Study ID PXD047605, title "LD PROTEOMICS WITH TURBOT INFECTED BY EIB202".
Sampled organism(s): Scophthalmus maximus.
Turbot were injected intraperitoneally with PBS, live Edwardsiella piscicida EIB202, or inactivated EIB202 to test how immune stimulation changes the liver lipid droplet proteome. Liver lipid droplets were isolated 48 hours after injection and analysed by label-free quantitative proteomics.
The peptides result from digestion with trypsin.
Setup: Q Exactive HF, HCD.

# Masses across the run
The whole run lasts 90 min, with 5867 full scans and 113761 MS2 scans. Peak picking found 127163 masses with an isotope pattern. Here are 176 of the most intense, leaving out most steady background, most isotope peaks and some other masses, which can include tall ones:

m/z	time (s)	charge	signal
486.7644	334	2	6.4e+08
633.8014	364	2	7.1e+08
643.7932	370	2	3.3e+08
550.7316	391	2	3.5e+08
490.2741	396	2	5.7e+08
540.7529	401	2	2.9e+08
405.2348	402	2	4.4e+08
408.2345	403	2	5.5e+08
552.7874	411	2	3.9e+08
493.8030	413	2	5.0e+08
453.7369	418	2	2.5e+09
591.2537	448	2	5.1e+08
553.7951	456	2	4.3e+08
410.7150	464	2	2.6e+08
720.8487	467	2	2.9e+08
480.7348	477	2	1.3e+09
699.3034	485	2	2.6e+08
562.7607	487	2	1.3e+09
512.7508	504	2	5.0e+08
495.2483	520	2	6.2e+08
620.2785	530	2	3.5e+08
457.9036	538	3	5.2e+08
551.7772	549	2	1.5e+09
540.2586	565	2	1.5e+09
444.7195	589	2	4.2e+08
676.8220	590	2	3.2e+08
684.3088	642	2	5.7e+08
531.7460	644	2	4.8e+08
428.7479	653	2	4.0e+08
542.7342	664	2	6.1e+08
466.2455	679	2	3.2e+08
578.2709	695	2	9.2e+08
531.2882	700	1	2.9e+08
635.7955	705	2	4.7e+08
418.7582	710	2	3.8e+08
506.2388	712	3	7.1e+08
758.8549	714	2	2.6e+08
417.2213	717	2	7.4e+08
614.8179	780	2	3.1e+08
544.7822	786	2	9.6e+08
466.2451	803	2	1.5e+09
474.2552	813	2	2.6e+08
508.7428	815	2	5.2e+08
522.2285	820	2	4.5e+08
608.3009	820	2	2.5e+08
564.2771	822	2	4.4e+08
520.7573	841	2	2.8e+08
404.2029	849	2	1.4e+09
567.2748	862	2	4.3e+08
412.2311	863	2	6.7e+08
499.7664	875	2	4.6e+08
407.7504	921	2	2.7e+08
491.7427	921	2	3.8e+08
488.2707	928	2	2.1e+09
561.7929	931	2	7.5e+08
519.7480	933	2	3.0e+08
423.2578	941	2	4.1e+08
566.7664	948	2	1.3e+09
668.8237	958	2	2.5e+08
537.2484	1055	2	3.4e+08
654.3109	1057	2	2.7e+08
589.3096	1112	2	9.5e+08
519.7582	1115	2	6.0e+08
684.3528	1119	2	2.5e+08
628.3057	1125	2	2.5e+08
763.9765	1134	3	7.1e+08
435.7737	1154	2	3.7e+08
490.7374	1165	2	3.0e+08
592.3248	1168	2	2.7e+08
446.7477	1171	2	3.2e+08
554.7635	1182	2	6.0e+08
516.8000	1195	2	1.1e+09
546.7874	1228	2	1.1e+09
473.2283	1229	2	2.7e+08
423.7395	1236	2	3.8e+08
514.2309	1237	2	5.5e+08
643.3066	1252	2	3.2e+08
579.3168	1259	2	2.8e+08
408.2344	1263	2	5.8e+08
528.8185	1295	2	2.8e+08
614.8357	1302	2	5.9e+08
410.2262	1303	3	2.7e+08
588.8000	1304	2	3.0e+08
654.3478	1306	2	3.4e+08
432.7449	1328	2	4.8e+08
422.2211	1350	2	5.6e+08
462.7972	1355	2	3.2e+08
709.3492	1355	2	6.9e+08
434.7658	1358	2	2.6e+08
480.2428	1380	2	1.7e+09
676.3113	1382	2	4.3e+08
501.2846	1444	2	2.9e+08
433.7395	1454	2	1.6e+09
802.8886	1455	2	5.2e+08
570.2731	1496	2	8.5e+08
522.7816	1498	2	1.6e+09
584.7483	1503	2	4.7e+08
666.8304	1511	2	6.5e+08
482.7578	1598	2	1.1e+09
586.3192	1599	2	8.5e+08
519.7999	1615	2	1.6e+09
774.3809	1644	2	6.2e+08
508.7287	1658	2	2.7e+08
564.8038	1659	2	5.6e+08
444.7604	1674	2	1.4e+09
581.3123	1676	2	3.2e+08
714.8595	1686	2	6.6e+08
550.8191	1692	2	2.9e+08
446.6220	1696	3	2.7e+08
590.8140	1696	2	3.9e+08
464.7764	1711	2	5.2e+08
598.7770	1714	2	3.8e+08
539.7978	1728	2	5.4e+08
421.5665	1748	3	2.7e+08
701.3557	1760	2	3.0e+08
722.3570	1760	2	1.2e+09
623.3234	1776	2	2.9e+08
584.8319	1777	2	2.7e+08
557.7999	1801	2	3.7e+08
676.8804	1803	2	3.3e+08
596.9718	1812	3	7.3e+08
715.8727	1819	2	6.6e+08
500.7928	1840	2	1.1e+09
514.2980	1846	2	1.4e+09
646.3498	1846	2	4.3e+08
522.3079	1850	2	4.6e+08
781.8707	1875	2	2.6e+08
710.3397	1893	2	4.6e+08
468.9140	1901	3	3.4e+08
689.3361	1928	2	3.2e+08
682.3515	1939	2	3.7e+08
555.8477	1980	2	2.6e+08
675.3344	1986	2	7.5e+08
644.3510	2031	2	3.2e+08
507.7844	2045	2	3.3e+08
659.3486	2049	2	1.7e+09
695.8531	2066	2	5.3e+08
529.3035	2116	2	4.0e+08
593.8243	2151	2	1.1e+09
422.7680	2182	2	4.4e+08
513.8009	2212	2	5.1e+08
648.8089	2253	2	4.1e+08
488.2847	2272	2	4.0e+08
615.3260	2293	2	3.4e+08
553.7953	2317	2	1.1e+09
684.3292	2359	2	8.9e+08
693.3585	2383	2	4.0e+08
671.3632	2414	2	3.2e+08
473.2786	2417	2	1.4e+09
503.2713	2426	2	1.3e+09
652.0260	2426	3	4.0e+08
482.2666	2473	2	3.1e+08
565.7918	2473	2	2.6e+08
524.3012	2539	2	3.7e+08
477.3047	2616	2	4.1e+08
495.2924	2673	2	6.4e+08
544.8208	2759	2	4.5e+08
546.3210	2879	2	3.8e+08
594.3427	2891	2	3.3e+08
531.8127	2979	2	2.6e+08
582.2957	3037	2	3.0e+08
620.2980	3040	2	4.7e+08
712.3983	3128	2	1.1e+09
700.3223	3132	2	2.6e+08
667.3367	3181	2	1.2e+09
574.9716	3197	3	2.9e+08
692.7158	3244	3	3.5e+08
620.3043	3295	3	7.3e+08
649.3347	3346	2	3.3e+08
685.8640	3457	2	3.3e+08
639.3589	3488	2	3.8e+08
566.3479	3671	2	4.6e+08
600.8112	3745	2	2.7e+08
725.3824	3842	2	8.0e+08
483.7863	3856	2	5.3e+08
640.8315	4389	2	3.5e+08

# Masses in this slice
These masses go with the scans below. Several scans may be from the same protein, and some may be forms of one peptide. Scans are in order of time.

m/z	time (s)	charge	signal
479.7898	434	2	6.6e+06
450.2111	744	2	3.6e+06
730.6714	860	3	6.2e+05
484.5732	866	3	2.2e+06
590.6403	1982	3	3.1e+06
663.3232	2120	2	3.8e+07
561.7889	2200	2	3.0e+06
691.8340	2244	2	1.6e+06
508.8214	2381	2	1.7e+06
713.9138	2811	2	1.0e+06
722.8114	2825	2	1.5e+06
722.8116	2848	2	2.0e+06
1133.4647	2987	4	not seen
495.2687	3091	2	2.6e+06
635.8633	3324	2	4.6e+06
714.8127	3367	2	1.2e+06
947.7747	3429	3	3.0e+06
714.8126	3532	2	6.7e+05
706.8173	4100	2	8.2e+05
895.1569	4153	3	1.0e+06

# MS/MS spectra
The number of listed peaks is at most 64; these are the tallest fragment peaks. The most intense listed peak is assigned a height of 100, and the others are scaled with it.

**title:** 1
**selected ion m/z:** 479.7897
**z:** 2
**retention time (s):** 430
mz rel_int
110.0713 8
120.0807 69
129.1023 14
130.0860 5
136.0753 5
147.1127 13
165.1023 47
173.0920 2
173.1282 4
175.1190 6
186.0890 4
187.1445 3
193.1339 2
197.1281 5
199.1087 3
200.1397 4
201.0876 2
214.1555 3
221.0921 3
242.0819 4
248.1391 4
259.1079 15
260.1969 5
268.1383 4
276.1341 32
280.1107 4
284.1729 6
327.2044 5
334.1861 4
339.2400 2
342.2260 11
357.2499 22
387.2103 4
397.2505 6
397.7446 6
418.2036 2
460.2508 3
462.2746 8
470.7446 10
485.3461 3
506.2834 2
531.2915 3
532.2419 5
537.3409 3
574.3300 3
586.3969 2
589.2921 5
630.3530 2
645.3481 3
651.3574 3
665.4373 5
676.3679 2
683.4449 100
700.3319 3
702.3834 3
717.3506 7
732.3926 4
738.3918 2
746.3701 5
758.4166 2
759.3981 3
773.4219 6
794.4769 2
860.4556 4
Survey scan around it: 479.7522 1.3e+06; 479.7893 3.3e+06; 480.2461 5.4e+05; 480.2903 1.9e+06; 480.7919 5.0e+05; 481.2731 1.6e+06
Fragment annotation:
147.1127 → y1
260.1969 → y2
357.2499 → y3
485.3461 → y4
586.3969 → y5
683.4449 → y6
342.2260 → y6(2+)
276.1341 → b2
129.1023 → y1-H2O
130.0860 → y1-NH3
339.2400 → y3-H2O
665.4373 → y6-H2O
794.4769 → y7-NH3
397.2505 → y7-H2O(2+)
397.7446 → y7-NH3(2+)
259.1079 → b2-NH3
248.1391 → a2
199.1087 → internal-PT
327.2044 → internal-PTK
537.3409 → internal-PTKPI
120.0807 → Imm-F
Ranking:
- FQPTKPIK: 0.99
From: unspecific monooxygenase (LOC118283391, A0A8D3BDP6)

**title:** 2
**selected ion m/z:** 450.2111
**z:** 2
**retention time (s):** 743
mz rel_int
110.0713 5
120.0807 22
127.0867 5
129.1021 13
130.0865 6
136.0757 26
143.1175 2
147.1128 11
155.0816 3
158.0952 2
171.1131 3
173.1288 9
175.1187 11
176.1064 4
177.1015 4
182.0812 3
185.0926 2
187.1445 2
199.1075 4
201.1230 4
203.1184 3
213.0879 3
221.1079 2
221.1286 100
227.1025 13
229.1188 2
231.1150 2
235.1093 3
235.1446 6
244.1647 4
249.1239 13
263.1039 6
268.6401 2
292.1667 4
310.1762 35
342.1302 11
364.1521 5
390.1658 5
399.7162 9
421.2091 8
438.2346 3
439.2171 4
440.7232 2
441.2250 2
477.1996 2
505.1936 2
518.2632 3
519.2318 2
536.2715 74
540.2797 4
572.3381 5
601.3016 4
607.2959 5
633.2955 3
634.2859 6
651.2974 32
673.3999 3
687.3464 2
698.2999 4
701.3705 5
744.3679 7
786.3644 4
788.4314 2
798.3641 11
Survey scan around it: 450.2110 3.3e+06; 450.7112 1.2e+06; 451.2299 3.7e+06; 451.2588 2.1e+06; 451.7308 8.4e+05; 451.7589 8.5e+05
Fragment annotation:
147.1128 → y1
310.1762 → y2
439.2171 → y3
536.2715 → y4
268.6401 → y4(2+)
364.1521 → b3
129.1021 → y1-H2O
130.0865 → y1-NH3
292.1667 → y2-H2O
421.2091 → y3-H2O
518.2632 → y4-H2O
249.1239 → a2
390.1658 → internal-PEY
477.1996 → internal-SPEY
120.0807 → Imm-F
136.0757 → Imm-Y
Ranking:
- EFSPEYK: 0.35
From: Kinase (F2P81_012206, A0A6A4SQR4), if the peptide is right

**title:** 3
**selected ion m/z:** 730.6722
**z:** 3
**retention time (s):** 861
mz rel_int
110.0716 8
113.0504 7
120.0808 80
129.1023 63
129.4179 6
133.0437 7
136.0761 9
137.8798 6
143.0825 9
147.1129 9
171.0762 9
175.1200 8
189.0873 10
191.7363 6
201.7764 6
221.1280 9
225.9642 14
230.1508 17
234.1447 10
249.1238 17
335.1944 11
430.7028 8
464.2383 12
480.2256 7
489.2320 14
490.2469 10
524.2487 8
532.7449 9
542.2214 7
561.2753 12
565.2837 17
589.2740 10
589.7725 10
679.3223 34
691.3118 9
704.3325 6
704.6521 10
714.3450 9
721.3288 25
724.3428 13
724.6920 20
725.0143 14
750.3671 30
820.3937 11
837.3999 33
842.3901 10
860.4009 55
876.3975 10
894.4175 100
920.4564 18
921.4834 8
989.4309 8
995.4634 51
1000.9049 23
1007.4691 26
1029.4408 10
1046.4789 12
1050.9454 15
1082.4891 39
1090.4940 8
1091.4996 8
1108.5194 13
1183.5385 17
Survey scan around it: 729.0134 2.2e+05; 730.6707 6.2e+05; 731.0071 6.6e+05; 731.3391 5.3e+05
Fragment annotation:
147.1129 → y1
234.1447 → y2
335.1944 → y3
464.2383 → y4
565.2837 → y5
679.3223 → y6
750.3671 → y7
837.3999 → y8
894.4175 → y9
995.4634 → y10
1082.4891 → y11
1183.5385 → y12
230.1508 → b2
860.4009 → b8
430.7028 → b8(2+)
1007.4691 → b9
1108.5194 → b10
129.1023 → y1-H2O
876.3975 → y9-H2O
489.2320 → y10-H2O(2+)
532.7449 → y11-H2O(2+)
721.3288 → y14-H2O(2+)
842.3901 → b8-H2O
1090.4940 → b10-H2O
1091.4996 → b10-NH3
589.2740 → b11-H2O(2+)
589.7725 → b11-NH3(2+)
171.0762 → internal-TS-H2O
189.0873 → internal-TS
221.1280 → internal-FT-CO
249.1238 → internal-FT
120.0808 → Imm-F
Ranking:
- TKSEN(+0.98)GLEFTSTGSANTETSK: 0.90
From: Non-selective voltage-gated ion channel VDAC1 (F2P81_008927, A0A6A4SXD0)

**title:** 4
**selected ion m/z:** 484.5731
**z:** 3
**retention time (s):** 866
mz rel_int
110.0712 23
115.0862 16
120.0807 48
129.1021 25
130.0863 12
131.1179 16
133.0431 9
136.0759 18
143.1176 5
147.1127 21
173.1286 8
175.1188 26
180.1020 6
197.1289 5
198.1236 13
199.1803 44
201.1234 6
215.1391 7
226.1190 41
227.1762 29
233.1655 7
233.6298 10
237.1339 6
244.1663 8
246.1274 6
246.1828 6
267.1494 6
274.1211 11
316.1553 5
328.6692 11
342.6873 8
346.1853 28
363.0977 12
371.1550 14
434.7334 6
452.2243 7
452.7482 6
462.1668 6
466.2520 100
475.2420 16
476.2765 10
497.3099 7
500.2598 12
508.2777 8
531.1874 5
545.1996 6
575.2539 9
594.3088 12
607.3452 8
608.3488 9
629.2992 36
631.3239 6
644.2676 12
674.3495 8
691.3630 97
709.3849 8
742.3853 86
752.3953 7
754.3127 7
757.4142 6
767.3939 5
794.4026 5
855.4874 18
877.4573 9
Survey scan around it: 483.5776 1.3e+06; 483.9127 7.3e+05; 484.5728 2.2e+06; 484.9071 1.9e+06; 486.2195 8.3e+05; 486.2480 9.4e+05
Fragment annotation:
175.1188 → y1
466.2520 → y4
233.6298 → y4(2+)
594.3088 → y5
691.3630 → y6
346.1853 → y6(2+)
877.4573 → y8
274.1211 → b2
575.2539 → b5
644.2676 → b6-H2O
246.1274 → a2
363.0977 → internal-C(+57.02)SD
462.1668 → internal-C(+57.02)SDV
110.0712 → Imm-H
133.0431 → Imm-C(cam)
Ranking:
- LC(+57.02)SDVSVPQPGHR: 0.99
From: Putative quinone oxidoreductase isoform 3 (SMAX5B_000796, A0A2U9BMJ2)

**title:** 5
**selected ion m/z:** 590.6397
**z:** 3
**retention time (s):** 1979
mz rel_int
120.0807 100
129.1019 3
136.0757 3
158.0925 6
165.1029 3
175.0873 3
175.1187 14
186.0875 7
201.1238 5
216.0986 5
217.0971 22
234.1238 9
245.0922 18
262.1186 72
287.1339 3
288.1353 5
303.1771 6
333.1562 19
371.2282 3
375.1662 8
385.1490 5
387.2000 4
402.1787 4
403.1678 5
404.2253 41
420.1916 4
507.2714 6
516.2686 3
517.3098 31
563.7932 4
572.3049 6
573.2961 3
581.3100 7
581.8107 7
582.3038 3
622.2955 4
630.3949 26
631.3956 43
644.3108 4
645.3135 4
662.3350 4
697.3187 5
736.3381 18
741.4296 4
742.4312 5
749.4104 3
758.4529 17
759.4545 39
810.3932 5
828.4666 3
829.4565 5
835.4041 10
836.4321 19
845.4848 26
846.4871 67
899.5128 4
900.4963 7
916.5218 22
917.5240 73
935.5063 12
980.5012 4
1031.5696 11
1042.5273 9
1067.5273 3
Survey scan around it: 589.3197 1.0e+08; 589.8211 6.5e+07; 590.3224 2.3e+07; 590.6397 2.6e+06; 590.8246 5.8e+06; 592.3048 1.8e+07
Fragment annotation:
749.4104 → y7
836.4321 → y8
935.5063 → y9
507.2714 → b5
622.2955 → b6
736.3381 → b7
835.4041 → b8
129.1019 → y1-H2O
201.1238 → y2-NH3
Ranking:
- HQAAVDNVVSDLTTTAK: 0.90
From: Receptor expression-enhancing protein (zgc:101744, A0A8D3AV91)
Further peaks fit a co-eluting peptide: FNASQLITQR, charge 2, m/z 589.32; its peaks: y1 175.1187, b2 262.1186, y2 303.1771, b3 333.1562, y3 404.2253, b4 420.1916, y4 517.3098, y5 630.3949, y6 758.4529, y7 845.4848, y8 916.5218

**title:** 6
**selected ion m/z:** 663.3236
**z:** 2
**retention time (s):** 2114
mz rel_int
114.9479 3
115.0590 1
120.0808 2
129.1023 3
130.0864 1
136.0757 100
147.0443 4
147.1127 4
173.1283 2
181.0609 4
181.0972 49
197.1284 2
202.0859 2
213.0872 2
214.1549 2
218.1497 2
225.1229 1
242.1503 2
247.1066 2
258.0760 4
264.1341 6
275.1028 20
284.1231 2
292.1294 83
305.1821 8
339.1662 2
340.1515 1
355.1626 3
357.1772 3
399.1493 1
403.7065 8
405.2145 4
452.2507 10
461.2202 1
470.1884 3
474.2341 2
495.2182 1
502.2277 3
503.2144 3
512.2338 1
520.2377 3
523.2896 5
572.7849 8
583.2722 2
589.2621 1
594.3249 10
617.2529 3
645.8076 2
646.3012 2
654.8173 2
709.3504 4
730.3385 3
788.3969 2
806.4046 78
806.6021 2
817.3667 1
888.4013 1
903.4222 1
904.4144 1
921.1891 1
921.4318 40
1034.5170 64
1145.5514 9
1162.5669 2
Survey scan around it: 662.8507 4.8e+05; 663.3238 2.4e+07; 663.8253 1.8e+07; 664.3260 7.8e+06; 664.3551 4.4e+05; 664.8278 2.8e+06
Fragment annotation:
147.1127 → y1
218.1497 → y2
305.1821 → y3
452.2507 → y4
523.2896 → y5
594.3249 → y6
709.3504 → y7
806.4046 → y8
403.7065 → y8(2+)
921.4318 → y9
461.2202 → y9(2+)
1034.5170 → y10
1162.5669 → y11
292.1294 → b2
405.2145 → b3
520.2377 → b4
129.1023 → y1-H2O
130.0864 → y1-NH3
788.3969 → y8-H2O
903.4222 → y9-H2O
1145.5514 → y11-NH3
572.7849 → y11-H2O(2+)
275.1028 → b2-NH3
502.2277 → b4-H2O
503.2144 → b4-NH3
264.1341 → a2
213.0872 → internal-DP
214.1549 → internal-QI-CO
242.1503 → internal-QI
284.1231 → internal-PDA
355.1626 → internal-PDAA
357.1772 → internal-QID
399.1493 → internal-DPDA
589.2621 → internal-PDAAFS
120.0808 → Imm-F
136.0757 → Imm-Y
Ranking:
- YQIDPDAAFSAK: 0.99
From: Non-selective voltage-gated ion channel VDAC1 (F2P81_008927, A0A6A4SXD0)

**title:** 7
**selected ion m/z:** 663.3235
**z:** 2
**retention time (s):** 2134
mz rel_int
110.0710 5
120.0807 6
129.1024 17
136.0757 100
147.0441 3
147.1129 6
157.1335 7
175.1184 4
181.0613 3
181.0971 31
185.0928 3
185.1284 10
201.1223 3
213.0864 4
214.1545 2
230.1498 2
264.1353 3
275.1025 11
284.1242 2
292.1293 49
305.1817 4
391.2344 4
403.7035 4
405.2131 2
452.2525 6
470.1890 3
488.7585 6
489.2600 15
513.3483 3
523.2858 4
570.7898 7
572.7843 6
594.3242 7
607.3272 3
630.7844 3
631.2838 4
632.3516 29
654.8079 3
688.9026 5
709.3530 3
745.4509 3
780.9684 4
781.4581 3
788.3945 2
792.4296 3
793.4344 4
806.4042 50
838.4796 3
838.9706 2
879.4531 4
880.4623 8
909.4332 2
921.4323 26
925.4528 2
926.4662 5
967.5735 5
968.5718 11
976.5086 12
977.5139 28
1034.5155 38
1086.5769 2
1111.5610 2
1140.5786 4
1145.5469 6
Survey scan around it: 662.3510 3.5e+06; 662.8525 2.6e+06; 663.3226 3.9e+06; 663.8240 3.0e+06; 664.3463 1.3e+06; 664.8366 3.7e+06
Same precursor as scan 6 and at about the same time. Shared peaks include that scan's y4, y5, y6, y7, y8, y8(2+), y9 and y10.
Fragment annotation:
147.1129 → y1
305.1817 → y3
452.2525 → y4
523.2858 → y5
594.3242 → y6
709.3530 → y7
806.4042 → y8
403.7035 → y8(2+)
921.4323 → y9
1034.5155 → y10
292.1293 → b2
405.2131 → b3
129.1024 → y1-H2O
201.1223 → y2-NH3
788.3945 → y8-H2O
1145.5469 → y11-NH3
572.7843 → y11-H2O(2+)
275.1025 → b2-NH3
264.1353 → a2
654.8079 → precursor-NH3(2+)
185.0928 → internal-DP-CO
213.0864 → internal-DP
284.1242 → internal-PDA
120.0807 → Imm-F
136.0757 → Imm-Y
Ranking:
- YQIDPDAAFSAK: 0.99
From: Non-selective voltage-gated ion channel VDAC1 (F2P81_008927, A0A6A4SXD0)
Further peaks fit a co-eluting peptide: ALYPSSVSQPFK, charge 2, m/z 662.35; its peaks: b2 185.1284, y3 391.2344, y7 792.4296, y8 879.4531, y9 976.5086

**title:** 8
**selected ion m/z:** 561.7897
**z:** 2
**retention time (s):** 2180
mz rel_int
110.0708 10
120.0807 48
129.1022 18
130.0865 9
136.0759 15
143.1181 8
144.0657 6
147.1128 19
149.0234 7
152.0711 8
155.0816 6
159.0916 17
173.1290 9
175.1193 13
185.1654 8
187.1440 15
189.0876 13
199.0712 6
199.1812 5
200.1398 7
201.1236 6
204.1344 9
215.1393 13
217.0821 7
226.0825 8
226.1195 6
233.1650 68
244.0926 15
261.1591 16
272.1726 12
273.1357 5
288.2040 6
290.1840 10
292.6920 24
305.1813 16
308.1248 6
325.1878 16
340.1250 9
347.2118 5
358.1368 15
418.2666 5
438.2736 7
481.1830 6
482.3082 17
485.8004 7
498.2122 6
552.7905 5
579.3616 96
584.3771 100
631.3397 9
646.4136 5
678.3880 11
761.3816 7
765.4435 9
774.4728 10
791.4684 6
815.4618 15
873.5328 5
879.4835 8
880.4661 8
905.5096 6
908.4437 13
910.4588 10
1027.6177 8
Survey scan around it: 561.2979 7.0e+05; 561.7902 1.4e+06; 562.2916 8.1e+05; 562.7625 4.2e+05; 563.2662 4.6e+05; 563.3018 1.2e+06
Fragment annotation:
175.1193 → y1
272.1726 → y2
482.3082 → y4
579.3616 → y5
290.1840 → y5(2+)
765.4435 → y6
879.4835 → y7
244.0926 → b2
358.1368 → b3
226.0825 → b2-H2O
340.1250 → b3-H2O
159.0916 → Imm-W
Ranking:
- ENNWPPLPR: 0.99
From: Secretory carrier-associated membrane protein (scamp2, A0A8D3C4K1)
Further peaks fit a co-eluting peptide: DTNLM(+15.99)LLTGK, charge 2, m/z 561.30; its peaks: y1 147.1128, y2 204.1344, b2 217.0821, y3 305.1813, y4 418.2666, y6 678.3880, y7 791.4684, y8 905.5096

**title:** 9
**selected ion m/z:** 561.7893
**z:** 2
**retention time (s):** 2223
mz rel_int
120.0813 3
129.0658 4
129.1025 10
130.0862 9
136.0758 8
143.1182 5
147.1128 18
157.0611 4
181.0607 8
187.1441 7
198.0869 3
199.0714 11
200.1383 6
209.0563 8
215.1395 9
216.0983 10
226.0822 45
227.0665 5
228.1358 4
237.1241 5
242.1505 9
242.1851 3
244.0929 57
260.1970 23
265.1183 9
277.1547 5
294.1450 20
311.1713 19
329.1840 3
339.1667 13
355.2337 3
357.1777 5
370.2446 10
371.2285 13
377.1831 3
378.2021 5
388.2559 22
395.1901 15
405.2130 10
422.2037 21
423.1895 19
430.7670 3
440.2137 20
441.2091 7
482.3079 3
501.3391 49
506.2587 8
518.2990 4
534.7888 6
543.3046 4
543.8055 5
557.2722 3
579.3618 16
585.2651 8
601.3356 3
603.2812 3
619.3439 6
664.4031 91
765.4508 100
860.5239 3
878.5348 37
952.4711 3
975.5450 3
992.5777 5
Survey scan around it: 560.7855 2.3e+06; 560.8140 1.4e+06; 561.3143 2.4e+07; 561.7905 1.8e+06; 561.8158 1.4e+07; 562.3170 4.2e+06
Fragment annotation:
147.1128 → y1
260.1970 → y2
244.0929 → b2
357.1777 → b3
129.1025 → y1-H2O
130.0862 → y1-NH3
242.1851 → y2-H2O
226.0822 → b2-H2O
227.0665 → b2-NH3
339.1667 → b3-H2O
216.0983 → a2
329.1840 → a3
Ranking:
- QDLSGMVMLK as its M+1 isotope: 0.75
- ENNWPPLPR: 0.20
Different peptides fit this precursor.
Further peaks fit a co-eluting peptide: ENLTYLQLK, charge 2, m/z 561.31; its peaks: y3 388.2559, y4 501.3391, y5 664.4031, y6 765.4508, y7 878.5348, y8 992.5777

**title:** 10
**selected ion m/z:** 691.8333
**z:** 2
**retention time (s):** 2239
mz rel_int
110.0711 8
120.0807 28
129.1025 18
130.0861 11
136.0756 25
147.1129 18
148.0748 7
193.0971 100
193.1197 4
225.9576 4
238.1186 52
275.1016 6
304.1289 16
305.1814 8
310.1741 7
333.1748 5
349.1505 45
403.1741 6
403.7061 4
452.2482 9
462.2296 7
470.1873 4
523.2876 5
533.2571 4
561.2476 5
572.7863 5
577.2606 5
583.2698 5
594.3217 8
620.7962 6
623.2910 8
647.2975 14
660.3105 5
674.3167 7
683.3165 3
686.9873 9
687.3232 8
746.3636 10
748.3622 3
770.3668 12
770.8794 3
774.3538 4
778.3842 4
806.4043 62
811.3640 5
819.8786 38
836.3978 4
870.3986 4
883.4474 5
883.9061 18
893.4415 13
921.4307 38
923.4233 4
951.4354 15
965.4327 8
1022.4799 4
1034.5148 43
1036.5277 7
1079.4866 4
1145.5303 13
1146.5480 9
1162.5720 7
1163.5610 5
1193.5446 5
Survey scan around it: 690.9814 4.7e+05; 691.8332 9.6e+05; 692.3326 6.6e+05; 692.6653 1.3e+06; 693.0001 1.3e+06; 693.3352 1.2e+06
Against scan 6, the neutral mass is about 57.02 Da heavier. Shared peaks include that scan's y4, y5, y6, y8, y8(2+), y9, y10 and y11. Moved by the same mass: scan 6's b2 to 349.1505, b3 to 462.2296, b4 to 577.2606.
Fragment annotation:
147.1129 → y1
305.1814 → y3
452.2482 → y4
523.2876 → y5
594.3217 → y6
806.4043 → y8
403.7061 → y8(2+)
921.4307 → y9
1034.5148 → y10
1162.5720 → y11
349.1505 → b2
462.2296 → b3
577.2606 → b4
674.3167 → b5
129.1025 → y1-H2O
130.0861 → y1-NH3
572.7863 → y11-H2O(2+)
193.0971 → a1
683.3165 → precursor-NH3(2+)
120.0807 → Imm-F
136.0756 → Imm-Y
Ranking:
- (+57.02)-YQIDPDAAFSAK: 0.90
From: Non-selective voltage-gated ion channel VDAC1 (F2P81_008927, A0A6A4SXD0)

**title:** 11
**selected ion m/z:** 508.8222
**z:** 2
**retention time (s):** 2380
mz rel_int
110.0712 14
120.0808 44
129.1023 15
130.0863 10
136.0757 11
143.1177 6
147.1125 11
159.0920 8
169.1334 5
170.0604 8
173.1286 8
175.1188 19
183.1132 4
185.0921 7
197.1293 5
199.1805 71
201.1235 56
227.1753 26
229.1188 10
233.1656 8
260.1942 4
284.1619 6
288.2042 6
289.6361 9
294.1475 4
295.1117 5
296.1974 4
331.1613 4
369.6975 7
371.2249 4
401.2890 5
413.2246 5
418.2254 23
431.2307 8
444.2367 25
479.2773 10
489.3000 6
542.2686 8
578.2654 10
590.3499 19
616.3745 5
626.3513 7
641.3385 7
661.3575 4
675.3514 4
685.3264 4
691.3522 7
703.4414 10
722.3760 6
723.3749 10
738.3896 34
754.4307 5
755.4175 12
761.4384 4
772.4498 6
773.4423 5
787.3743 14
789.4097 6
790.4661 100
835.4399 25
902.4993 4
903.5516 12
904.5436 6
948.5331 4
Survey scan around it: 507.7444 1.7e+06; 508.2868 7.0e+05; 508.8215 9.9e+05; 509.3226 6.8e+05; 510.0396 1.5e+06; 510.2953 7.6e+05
Fragment annotation:
147.1125 → y1
260.1942 → y2
489.3000 → y4
590.3499 → y5
703.4414 → y6
790.4661 → y7
903.5516 → y8
227.1753 → b2
129.1023 → y1-H2O
130.0863 → y1-NH3
371.2249 → y3-NH3
772.4498 → y7-H2O
773.4423 → y7-NH3
296.1974 → b3-H2O
199.1805 → a2
331.1613 → internal-TTQ
Ranking:
- LLSLTTQLK: 0.99
From: Solute carrier family 12 member 7b (slc12a7b, A0A8D2ZQ62)

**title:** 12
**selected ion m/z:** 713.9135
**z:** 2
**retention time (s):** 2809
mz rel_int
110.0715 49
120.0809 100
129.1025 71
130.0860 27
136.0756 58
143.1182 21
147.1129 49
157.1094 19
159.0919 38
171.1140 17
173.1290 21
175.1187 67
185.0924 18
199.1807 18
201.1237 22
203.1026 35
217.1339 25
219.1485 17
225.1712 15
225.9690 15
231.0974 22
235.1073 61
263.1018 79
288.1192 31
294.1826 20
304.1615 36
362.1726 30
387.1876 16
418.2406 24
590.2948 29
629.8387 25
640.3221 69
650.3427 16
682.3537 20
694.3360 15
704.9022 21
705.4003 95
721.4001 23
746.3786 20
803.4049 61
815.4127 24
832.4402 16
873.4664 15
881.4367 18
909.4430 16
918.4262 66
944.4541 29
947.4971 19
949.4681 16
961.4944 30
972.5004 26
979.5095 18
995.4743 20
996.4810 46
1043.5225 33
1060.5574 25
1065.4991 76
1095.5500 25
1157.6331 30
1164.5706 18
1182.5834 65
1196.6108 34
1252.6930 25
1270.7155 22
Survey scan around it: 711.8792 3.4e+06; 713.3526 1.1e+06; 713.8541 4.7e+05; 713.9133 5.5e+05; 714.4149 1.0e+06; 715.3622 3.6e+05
Fragment annotation:
175.1187 → y1
721.4001 → y7
947.4971 → y9
1157.6331 → y11
1270.7155 → y12
1252.6930 → b12
157.1094 → y1-H2O
704.9022 → precursor-H2O(2+)
705.4003 → precursor-NH3(2+)
120.0809 → Imm-F
Ranking:
- RLPLPETIGGFAR: 0.90
From: CDGSH iron-sulfur domain-containing protein 2 (CISD2, A0A2U9BNW0)

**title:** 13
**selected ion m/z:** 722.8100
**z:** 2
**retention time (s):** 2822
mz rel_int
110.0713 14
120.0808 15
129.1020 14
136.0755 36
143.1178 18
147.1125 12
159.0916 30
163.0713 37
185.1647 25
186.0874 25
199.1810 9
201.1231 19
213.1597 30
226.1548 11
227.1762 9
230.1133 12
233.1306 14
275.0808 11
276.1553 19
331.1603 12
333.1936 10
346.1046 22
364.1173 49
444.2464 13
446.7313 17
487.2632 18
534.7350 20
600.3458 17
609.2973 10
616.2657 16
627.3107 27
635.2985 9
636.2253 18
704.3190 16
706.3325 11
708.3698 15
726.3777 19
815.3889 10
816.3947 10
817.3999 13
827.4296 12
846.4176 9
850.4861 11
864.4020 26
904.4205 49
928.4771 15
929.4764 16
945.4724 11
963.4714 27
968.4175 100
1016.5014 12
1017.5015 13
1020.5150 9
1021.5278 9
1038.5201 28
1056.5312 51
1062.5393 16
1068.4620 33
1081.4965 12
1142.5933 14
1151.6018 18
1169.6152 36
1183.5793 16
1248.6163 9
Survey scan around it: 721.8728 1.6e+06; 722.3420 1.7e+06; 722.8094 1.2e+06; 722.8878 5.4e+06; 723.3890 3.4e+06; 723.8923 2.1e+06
Fragment annotation:
147.1125 → y1
333.1936 → y2
968.4175 → y7
1081.4965 → y8
364.1173 → b3
129.1020 → y1-H2O
904.4205 → y7-CH4SO
1017.5015 → y8-CH4SO
346.1046 → b3-H2O
120.0808 → Imm-F
159.0916 → Imm-W
Ranking:
- DTM(+15.99)IPM(+15.99)EFDWK: 0.90
From: unspecific monooxygenase (LOC118283391, A0A8D3BDP6)
Further peaks fit a co-eluting peptide: GQGPTSVVTTQIISG, charge 2, m/z 722.89; its peaks: y2 163.0713, b2 186.0874, y3 276.1553, b7 627.3107, b8 726.3777, b9 827.4296, b10 928.4771, b11 1056.5312, b12 1169.6152

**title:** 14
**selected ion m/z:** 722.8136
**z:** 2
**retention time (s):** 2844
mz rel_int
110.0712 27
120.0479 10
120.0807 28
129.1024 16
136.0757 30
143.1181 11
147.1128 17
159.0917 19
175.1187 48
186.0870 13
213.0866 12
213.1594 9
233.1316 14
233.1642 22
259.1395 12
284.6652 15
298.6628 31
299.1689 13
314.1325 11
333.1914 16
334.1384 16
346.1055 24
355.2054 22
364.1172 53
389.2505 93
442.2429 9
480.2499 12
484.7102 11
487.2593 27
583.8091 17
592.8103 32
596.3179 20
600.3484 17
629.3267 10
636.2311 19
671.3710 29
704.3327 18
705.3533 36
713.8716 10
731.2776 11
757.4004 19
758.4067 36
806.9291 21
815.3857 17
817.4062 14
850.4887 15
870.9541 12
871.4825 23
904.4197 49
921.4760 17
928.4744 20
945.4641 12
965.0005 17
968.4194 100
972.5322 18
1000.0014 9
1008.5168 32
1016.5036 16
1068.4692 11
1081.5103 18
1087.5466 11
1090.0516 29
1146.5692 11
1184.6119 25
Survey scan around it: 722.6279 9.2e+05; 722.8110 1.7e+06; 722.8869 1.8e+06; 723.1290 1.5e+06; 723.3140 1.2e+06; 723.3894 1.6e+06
Same precursor as scan 13 and at about the same time. Shared peaks include scan 13's b3, y1, y2, y7 and y8.
Fragment annotation:
147.1128 → y1
333.1914 → y2
968.4194 → y7
484.7102 → y7(2+)
1081.5103 → y8
364.1172 → b3
129.1024 → y1-H2O
904.4197 → y7-CH4SO
346.1055 → b3-H2O
636.2311 → internal-PM(+15.99)EFD
120.0807 → Imm-F
159.0917 → Imm-W
Ranking:
- DTM(+15.99)IPM(+15.99)EFDWK: 0.90
From: unspecific monooxygenase (LOC118283391, A0A8D3BDP6)

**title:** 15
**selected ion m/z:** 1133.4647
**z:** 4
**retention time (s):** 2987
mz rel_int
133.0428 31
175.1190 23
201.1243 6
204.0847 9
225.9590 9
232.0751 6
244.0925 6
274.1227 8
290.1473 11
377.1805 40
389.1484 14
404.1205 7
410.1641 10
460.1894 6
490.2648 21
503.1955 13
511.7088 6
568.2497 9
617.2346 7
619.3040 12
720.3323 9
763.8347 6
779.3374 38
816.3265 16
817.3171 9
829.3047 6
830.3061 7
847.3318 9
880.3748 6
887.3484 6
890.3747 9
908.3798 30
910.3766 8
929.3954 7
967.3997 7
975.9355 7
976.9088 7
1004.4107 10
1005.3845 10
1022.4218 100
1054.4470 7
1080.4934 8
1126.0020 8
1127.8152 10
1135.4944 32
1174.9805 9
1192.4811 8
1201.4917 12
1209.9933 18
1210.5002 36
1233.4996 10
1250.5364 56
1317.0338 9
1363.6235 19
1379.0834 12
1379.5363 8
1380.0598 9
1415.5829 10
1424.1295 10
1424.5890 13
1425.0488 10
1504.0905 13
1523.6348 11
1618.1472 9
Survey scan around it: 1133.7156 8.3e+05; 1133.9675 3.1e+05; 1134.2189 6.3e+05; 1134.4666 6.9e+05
Fragment annotation: no ion series assigned
Ranking: unidentified

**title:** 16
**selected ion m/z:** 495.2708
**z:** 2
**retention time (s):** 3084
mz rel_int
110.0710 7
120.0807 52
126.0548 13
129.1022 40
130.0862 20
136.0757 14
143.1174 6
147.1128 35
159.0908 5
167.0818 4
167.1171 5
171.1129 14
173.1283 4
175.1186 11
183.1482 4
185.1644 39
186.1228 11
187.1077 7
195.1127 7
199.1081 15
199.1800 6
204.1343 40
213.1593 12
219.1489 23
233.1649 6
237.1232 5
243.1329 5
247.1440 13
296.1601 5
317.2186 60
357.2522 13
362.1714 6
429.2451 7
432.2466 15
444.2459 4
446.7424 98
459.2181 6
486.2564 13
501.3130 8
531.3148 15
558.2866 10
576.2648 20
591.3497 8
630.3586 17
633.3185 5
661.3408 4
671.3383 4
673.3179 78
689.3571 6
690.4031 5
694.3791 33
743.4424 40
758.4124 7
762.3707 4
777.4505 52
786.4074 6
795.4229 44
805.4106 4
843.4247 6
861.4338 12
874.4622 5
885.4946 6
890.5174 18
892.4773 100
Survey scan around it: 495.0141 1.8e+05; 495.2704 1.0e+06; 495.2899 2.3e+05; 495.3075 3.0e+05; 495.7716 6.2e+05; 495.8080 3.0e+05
Fragment annotation:
147.1128 → y1
204.1343 → y2
317.2186 → y3
432.2466 → y4
531.3148 → y5
694.3791 → y6
795.4229 → y7
892.4773 → y8
446.7424 → y8(2+)
195.1127 → b2
296.1601 → b3
558.2866 → b5
673.3179 → b6
786.4074 → b7
843.4247 → b8
129.1022 → y1-H2O
130.0862 → y1-NH3
186.1228 → y2-H2O
187.1077 → y2-NH3
874.4622 → y8-H2O
167.1171 → a2
758.4124 → a7
143.1174 → internal-LG-CO
171.1129 → internal-LG
199.1081 → internal-PT
362.1714 → internal-PTY
576.2648 → internal-PTYVD
136.0757 → Imm-Y
Ranking:
- PPTYVDLGK: 0.99
From: Non-selective voltage-gated ion channel VDAC1 (F2P81_008927, A0A6A4SXD0)

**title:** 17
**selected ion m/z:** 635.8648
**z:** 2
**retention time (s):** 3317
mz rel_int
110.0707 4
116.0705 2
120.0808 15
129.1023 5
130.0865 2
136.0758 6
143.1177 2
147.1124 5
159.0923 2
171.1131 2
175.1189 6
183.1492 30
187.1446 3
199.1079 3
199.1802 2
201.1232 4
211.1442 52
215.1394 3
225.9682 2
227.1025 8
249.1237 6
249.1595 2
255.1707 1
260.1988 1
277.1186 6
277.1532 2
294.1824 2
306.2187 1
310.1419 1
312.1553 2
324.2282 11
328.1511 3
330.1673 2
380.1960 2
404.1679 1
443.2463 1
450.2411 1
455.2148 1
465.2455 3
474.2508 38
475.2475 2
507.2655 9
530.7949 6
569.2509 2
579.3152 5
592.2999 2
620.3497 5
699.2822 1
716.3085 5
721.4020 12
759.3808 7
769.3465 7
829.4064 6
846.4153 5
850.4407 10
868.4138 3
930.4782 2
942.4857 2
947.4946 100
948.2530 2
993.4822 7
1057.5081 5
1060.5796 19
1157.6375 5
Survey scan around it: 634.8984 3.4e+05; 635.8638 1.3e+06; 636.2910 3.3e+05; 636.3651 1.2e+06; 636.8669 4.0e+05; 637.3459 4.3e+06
Against scan 12, this peptide measures about 156.10 Da lighter. Shared peaks include scan 12's y1, y7, y9 and y11.
Fragment annotation:
175.1189 → y1
450.2411 → y4
507.2655 → y5
620.3497 → y6
721.4020 → y7
850.4407 → y8
947.4946 → y9
474.2508 → y9(2+)
1060.5796 → y10
530.7949 → y10(2+)
1157.6375 → y11
579.3152 → y11(2+)
211.1442 → b2
324.2282 → b3
930.4782 → y9-NH3
465.2455 → y9-H2O(2+)
306.2187 → b3-H2O
183.1492 → a2
143.1177 → internal-IG-CO
171.1131 → internal-IG
187.1446 → internal-TI-CO
199.1079 → internal-PE-CO
215.1394 → internal-TI
227.1025 → internal-PE
310.1419 → internal-PET-H2O
328.1511 → internal-PET
120.0808 → Imm-F
Ranking:
- LPLPETIGGFAR: 0.99
From: CDGSH iron-sulfur domain-containing protein 2 (CISD2, A0A2U9BNW0)

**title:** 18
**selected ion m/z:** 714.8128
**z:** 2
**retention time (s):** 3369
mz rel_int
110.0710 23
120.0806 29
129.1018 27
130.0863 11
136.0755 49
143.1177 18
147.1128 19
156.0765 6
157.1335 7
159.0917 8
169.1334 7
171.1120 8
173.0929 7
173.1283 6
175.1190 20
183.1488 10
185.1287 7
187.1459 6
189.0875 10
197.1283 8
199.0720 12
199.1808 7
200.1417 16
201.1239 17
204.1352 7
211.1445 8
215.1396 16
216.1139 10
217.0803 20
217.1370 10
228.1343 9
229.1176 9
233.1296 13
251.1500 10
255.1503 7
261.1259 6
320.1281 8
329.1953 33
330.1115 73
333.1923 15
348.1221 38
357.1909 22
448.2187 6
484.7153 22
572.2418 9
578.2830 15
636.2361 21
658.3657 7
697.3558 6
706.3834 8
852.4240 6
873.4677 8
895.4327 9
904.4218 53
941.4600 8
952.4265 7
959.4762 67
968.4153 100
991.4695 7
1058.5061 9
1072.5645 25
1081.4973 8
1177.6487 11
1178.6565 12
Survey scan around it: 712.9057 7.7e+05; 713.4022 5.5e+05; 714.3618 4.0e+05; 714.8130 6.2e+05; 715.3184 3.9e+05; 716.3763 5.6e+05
Relative to scan 13, the neutral mass is about 15.99 Da lighter. The peaks in common include scan 13's y1, y2, y7 and y8. Shifted by that mass: that scan's b3 to 348.1221.
Fragment annotation:
147.1128 → y1
333.1923 → y2
448.2187 → y3
968.4153 → y7
484.7153 → y7(2+)
1081.4973 → y8
217.0803 → b2
348.1221 → b3
129.1018 → y1-H2O
130.0863 → y1-NH3
904.4218 → y7-CH4SO
199.0720 → b2-H2O
330.1115 → b3-H2O
189.0875 → a2
320.1281 → a3
636.2361 → internal-PM(+15.99)EFD
120.0806 → Imm-F
159.0917 → Imm-W
Ranking:
- DTMIPM(+15.99)EFDWK: 0.99
From: unspecific monooxygenase (LOC118283391, A0A8D3BDP6)

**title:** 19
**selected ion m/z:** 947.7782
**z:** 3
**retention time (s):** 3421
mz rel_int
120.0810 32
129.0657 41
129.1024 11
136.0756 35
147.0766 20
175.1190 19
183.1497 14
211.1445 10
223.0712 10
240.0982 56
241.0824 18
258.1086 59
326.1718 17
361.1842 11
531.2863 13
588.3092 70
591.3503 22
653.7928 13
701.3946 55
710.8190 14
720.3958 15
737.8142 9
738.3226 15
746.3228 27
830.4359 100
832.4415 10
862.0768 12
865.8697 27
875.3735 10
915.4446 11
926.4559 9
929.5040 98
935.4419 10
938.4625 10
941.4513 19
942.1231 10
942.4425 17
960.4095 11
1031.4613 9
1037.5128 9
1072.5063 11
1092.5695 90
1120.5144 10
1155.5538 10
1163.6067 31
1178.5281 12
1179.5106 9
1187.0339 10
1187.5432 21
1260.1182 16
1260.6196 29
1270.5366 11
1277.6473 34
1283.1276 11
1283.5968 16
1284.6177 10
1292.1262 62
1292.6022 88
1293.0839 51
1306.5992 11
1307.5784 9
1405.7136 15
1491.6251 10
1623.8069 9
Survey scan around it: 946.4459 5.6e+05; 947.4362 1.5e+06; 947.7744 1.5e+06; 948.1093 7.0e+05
Fragment annotation: no ion series assigned
Ranking: unknown
Part of the spectrum fits: EQPLDDEM(+15.99)KDAFQNAYVELGGLGER, charge 3, m/z 947.44; its peaks: y1 175.1190, b2 258.1086, y3 361.1842, y5 531.2863, y6 588.3092, y7 701.3946, y8 830.4359, y9 929.5040, y10 1092.5695, y11 1163.6067, y12 1277.6473, y13 1405.7136, y15 1623.8069

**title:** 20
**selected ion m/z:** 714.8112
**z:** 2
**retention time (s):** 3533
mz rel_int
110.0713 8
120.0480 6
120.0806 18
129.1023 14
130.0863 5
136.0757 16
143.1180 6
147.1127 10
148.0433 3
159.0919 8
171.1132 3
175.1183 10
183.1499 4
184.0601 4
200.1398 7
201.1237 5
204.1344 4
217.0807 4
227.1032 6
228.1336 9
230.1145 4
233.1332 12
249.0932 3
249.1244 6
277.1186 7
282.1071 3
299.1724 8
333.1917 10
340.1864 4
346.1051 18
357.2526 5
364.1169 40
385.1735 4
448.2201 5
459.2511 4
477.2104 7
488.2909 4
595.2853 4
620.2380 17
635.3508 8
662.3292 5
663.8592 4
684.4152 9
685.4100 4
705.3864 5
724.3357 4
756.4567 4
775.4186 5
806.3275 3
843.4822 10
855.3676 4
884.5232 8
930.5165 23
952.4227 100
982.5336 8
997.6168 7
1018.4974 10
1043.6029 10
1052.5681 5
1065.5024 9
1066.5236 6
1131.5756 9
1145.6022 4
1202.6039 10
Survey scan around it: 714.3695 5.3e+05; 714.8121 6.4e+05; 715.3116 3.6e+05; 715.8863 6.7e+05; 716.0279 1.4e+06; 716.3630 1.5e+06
Same precursor as scan 18, but 3 min later. A modification may sit on another residue here, which would move the fragments between the two sites. The peaks in common include scan 18's b2, y1, y2 and y3.
Fragment annotation:
147.1127 → y1
333.1917 → y2
448.2201 → y3
595.2853 → y4
724.3357 → y5
855.3676 → y6
952.4227 → y7
1065.5024 → y8
217.0807 → b2
364.1169 → b3
129.1023 → y1-H2O
130.0863 → y1-NH3
346.1051 → b3-H2O
249.1244 → internal-EF-CO
277.1186 → internal-EF
620.2380 → internal-PMEFD
120.0806 → Imm-F
159.0919 → Imm-W
Ranking:
- DTM(+15.99)IPMEFDWK: 0.99
From: unspecific monooxygenase (LOC118283391, A0A8D3BDP6)
Further peaks fit a co-eluting peptide: MATQLTVPVMPIK, charge 2, m/z 714.90; its peaks: y4 488.2909, y6 684.4152, y8 884.5232, y9 997.6168

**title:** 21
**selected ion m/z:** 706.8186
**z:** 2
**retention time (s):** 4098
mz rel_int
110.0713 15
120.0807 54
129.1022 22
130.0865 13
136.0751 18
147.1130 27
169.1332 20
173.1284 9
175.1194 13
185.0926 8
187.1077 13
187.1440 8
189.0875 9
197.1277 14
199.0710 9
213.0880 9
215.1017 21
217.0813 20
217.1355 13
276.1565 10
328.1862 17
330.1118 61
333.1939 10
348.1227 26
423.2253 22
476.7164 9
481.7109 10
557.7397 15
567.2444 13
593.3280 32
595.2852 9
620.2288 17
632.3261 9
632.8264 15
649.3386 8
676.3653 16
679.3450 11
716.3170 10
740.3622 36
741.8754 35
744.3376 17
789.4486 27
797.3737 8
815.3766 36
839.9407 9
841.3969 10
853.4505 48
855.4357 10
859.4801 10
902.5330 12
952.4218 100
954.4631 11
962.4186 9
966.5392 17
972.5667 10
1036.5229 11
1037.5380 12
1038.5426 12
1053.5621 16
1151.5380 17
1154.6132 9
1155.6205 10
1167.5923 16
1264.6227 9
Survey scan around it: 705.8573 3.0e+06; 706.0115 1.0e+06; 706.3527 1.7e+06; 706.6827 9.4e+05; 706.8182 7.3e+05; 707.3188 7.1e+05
Against scan 20, this peptide measures about 15.99 Da lighter. The peaks in common include scan 20's b2, y1, y2, y4 and y7. Moved by the same mass: scan 20's b3 to 348.1227.
Fragment annotation:
147.1130 → y1
333.1939 → y2
595.2852 → y4
952.4218 → y7
476.7164 → y7(2+)
217.0813 → b2
348.1227 → b3
129.1022 → y1-H2O
130.0865 → y1-NH3
199.0710 → b2-H2O
330.1118 → b3-H2O
189.0875 → a2
120.0807 → Imm-F
Ranking:
- DTMIPMEFDWK: 0.99
From: unspecific monooxygenase (LOC118283391, A0A8D3BDP6)
Further peaks fit a co-eluting peptide: VPSTETEAM(+15.99)TSLLM(+15.99)GLFEK, charge 3, m/z 706.01; its peaks: b2 197.1277, y2 276.1565, y3 423.2253, y5 593.3280, y6 740.3622, b7 744.3376, b8 815.3766, y7 853.4505, b9 962.4186, y8 966.5392, y9 1053.5621, y10 1154.6132

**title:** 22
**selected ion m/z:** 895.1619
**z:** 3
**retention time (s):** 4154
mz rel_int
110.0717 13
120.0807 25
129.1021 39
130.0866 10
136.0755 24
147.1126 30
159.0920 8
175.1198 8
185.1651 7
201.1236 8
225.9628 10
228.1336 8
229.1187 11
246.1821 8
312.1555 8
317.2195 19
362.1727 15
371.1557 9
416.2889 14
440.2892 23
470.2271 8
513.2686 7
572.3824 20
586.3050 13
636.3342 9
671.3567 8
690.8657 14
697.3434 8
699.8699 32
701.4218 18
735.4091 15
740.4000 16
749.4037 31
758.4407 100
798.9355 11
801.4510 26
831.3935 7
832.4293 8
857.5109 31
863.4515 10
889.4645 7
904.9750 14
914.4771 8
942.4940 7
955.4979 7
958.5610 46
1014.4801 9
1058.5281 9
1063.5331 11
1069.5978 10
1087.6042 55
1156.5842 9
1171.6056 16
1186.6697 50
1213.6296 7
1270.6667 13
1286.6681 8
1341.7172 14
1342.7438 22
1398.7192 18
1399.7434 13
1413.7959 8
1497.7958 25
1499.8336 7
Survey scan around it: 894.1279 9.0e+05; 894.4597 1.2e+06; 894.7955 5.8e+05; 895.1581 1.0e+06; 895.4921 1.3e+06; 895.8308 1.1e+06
Fragment annotation:
147.1126 → y1
246.1821 → y2
317.2195 → y3
416.2889 → y4
572.3824 → y6
701.4218 → y7
758.4407 → y8
857.5109 → y9
958.5610 → y10
1087.6042 → y11
1186.6697 → y12
1342.7438 → y14
1413.7959 → y15
440.2892 → b4
801.4510 → b7
1171.6056 → b11
586.3050 → b11(2+)
1270.6667 → b12
1341.7172 → b13
671.3567 → b13(2+)
1398.7192 → b14
699.8699 → b14(2+)
1497.7958 → b15
749.4037 → b15(2+)
798.9355 → b16(2+)
863.4515 → b17(2+)
129.1021 → y1-H2O
130.0866 → y1-NH3
1069.5978 → y11-H2O
690.8657 → b14-H2O(2+)
740.4000 → b15-H2O(2+)
904.9750 → b18-H2O(2+)
201.1236 → internal-TV
228.1336 → internal-VAG
229.1187 → internal-VE
362.1727 → internal-PYT
371.1557 → internal-PGTD
470.2271 → internal-PGTDV
136.0755 → Imm-Y
Ranking:
- KPTLPYTPGTDVAGVVETVGEGVVAVK: 0.90
From: Putative quinone oxidoreductase isoform 3 (SMAX5B_000796, A0A2U9BMJ2)

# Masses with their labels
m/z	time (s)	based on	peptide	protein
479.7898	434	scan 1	FQPTKPIK	unspecific monooxygenase (A0A8D3BDP6)
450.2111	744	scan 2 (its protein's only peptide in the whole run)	EFSPEYK (only a guess)	Kinase (A0A6A4SQR4), if the peptide is right (rests on one peptide)
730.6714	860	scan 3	TKSEN(+0.98)GLEFTSTGSANTETSK	Non-selective voltage-gated ion channel VDAC1 (A0A6A4SXD0)
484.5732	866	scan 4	LC(+57.02)SDVSVPQPGHR	Putative quinone oxidoreductase isoform 3 (A0A2U9BMJ2)
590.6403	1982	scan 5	HQAAVDNVVSDLTTTAK	Receptor expression-enhancing protein (A0A8D3AV91)
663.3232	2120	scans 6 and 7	YQIDPDAAFSAK	Non-selective voltage-gated ion channel VDAC1 (A0A6A4SXD0)
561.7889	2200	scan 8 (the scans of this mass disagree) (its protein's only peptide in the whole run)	ENNWPPLPR	scamp2 (rests on one peptide)
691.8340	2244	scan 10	(+57.02)-YQIDPDAAFSAK	Non-selective voltage-gated ion channel VDAC1 (A0A6A4SXD0)
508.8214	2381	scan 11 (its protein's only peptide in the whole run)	LLSLTTQLK	slc12a7b (rests on one peptide)
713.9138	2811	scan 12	RLPLPETIGGFAR	CISD2
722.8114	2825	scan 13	DTM(+15.99)IPM(+15.99)EFDWK	unspecific monooxygenase (A0A8D3BDP6)
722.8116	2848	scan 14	DTM(+15.99)IPM(+15.99)EFDWK	unspecific monooxygenase (A0A8D3BDP6)
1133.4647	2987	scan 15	not assigned	-
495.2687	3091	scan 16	PPTYVDLGK	Non-selective voltage-gated ion channel VDAC1 (A0A6A4SXD0)
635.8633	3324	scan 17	LPLPETIGGFAR	CISD2
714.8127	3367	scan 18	DTMIPM(+15.99)EFDWK	unspecific monooxygenase (A0A8D3BDP6)
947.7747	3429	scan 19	not assigned	-
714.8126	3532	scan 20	DTM(+15.99)IPMEFDWK	unspecific monooxygenase (A0A8D3BDP6)
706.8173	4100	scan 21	DTMIPMEFDWK	unspecific monooxygenase (A0A8D3BDP6)
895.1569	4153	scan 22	KPTLPYTPGTDVAGVVETVGEGVVAVK	Putative quinone oxidoreductase isoform 3 (A0A2U9BMJ2)

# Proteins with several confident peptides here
- Scans 1, 13, 14, 18, 20 and 21: 2 peptides of unspecific monooxygenase (LOC118283391, A0A8D3BDP6). These scans cover residues 552-570 of its 590 residues.
- Scans 3, 6, 7, 10 and 16: 3 peptides of Non-selective voltage-gated ion channel VDAC1 (F2P81_008927, A0A6A4SXD0). These scans cover residues 99-107, 128-148 and 320-331 of its 378 residues.
- Scans 4 and 22: 2 peptides of Putative quinone oxidoreductase isoform 3 (SMAX5B_000796, A0A2U9BMJ2). These scans cover residues 23-35 and 61-87 of its 328 residues.
- Scans 12 and 17: 2 peptides of CDGSH iron-sulfur domain-containing protein 2 (CISD2, A0A2U9BNW0). These scans cover residues 20-32 of its 135 residues.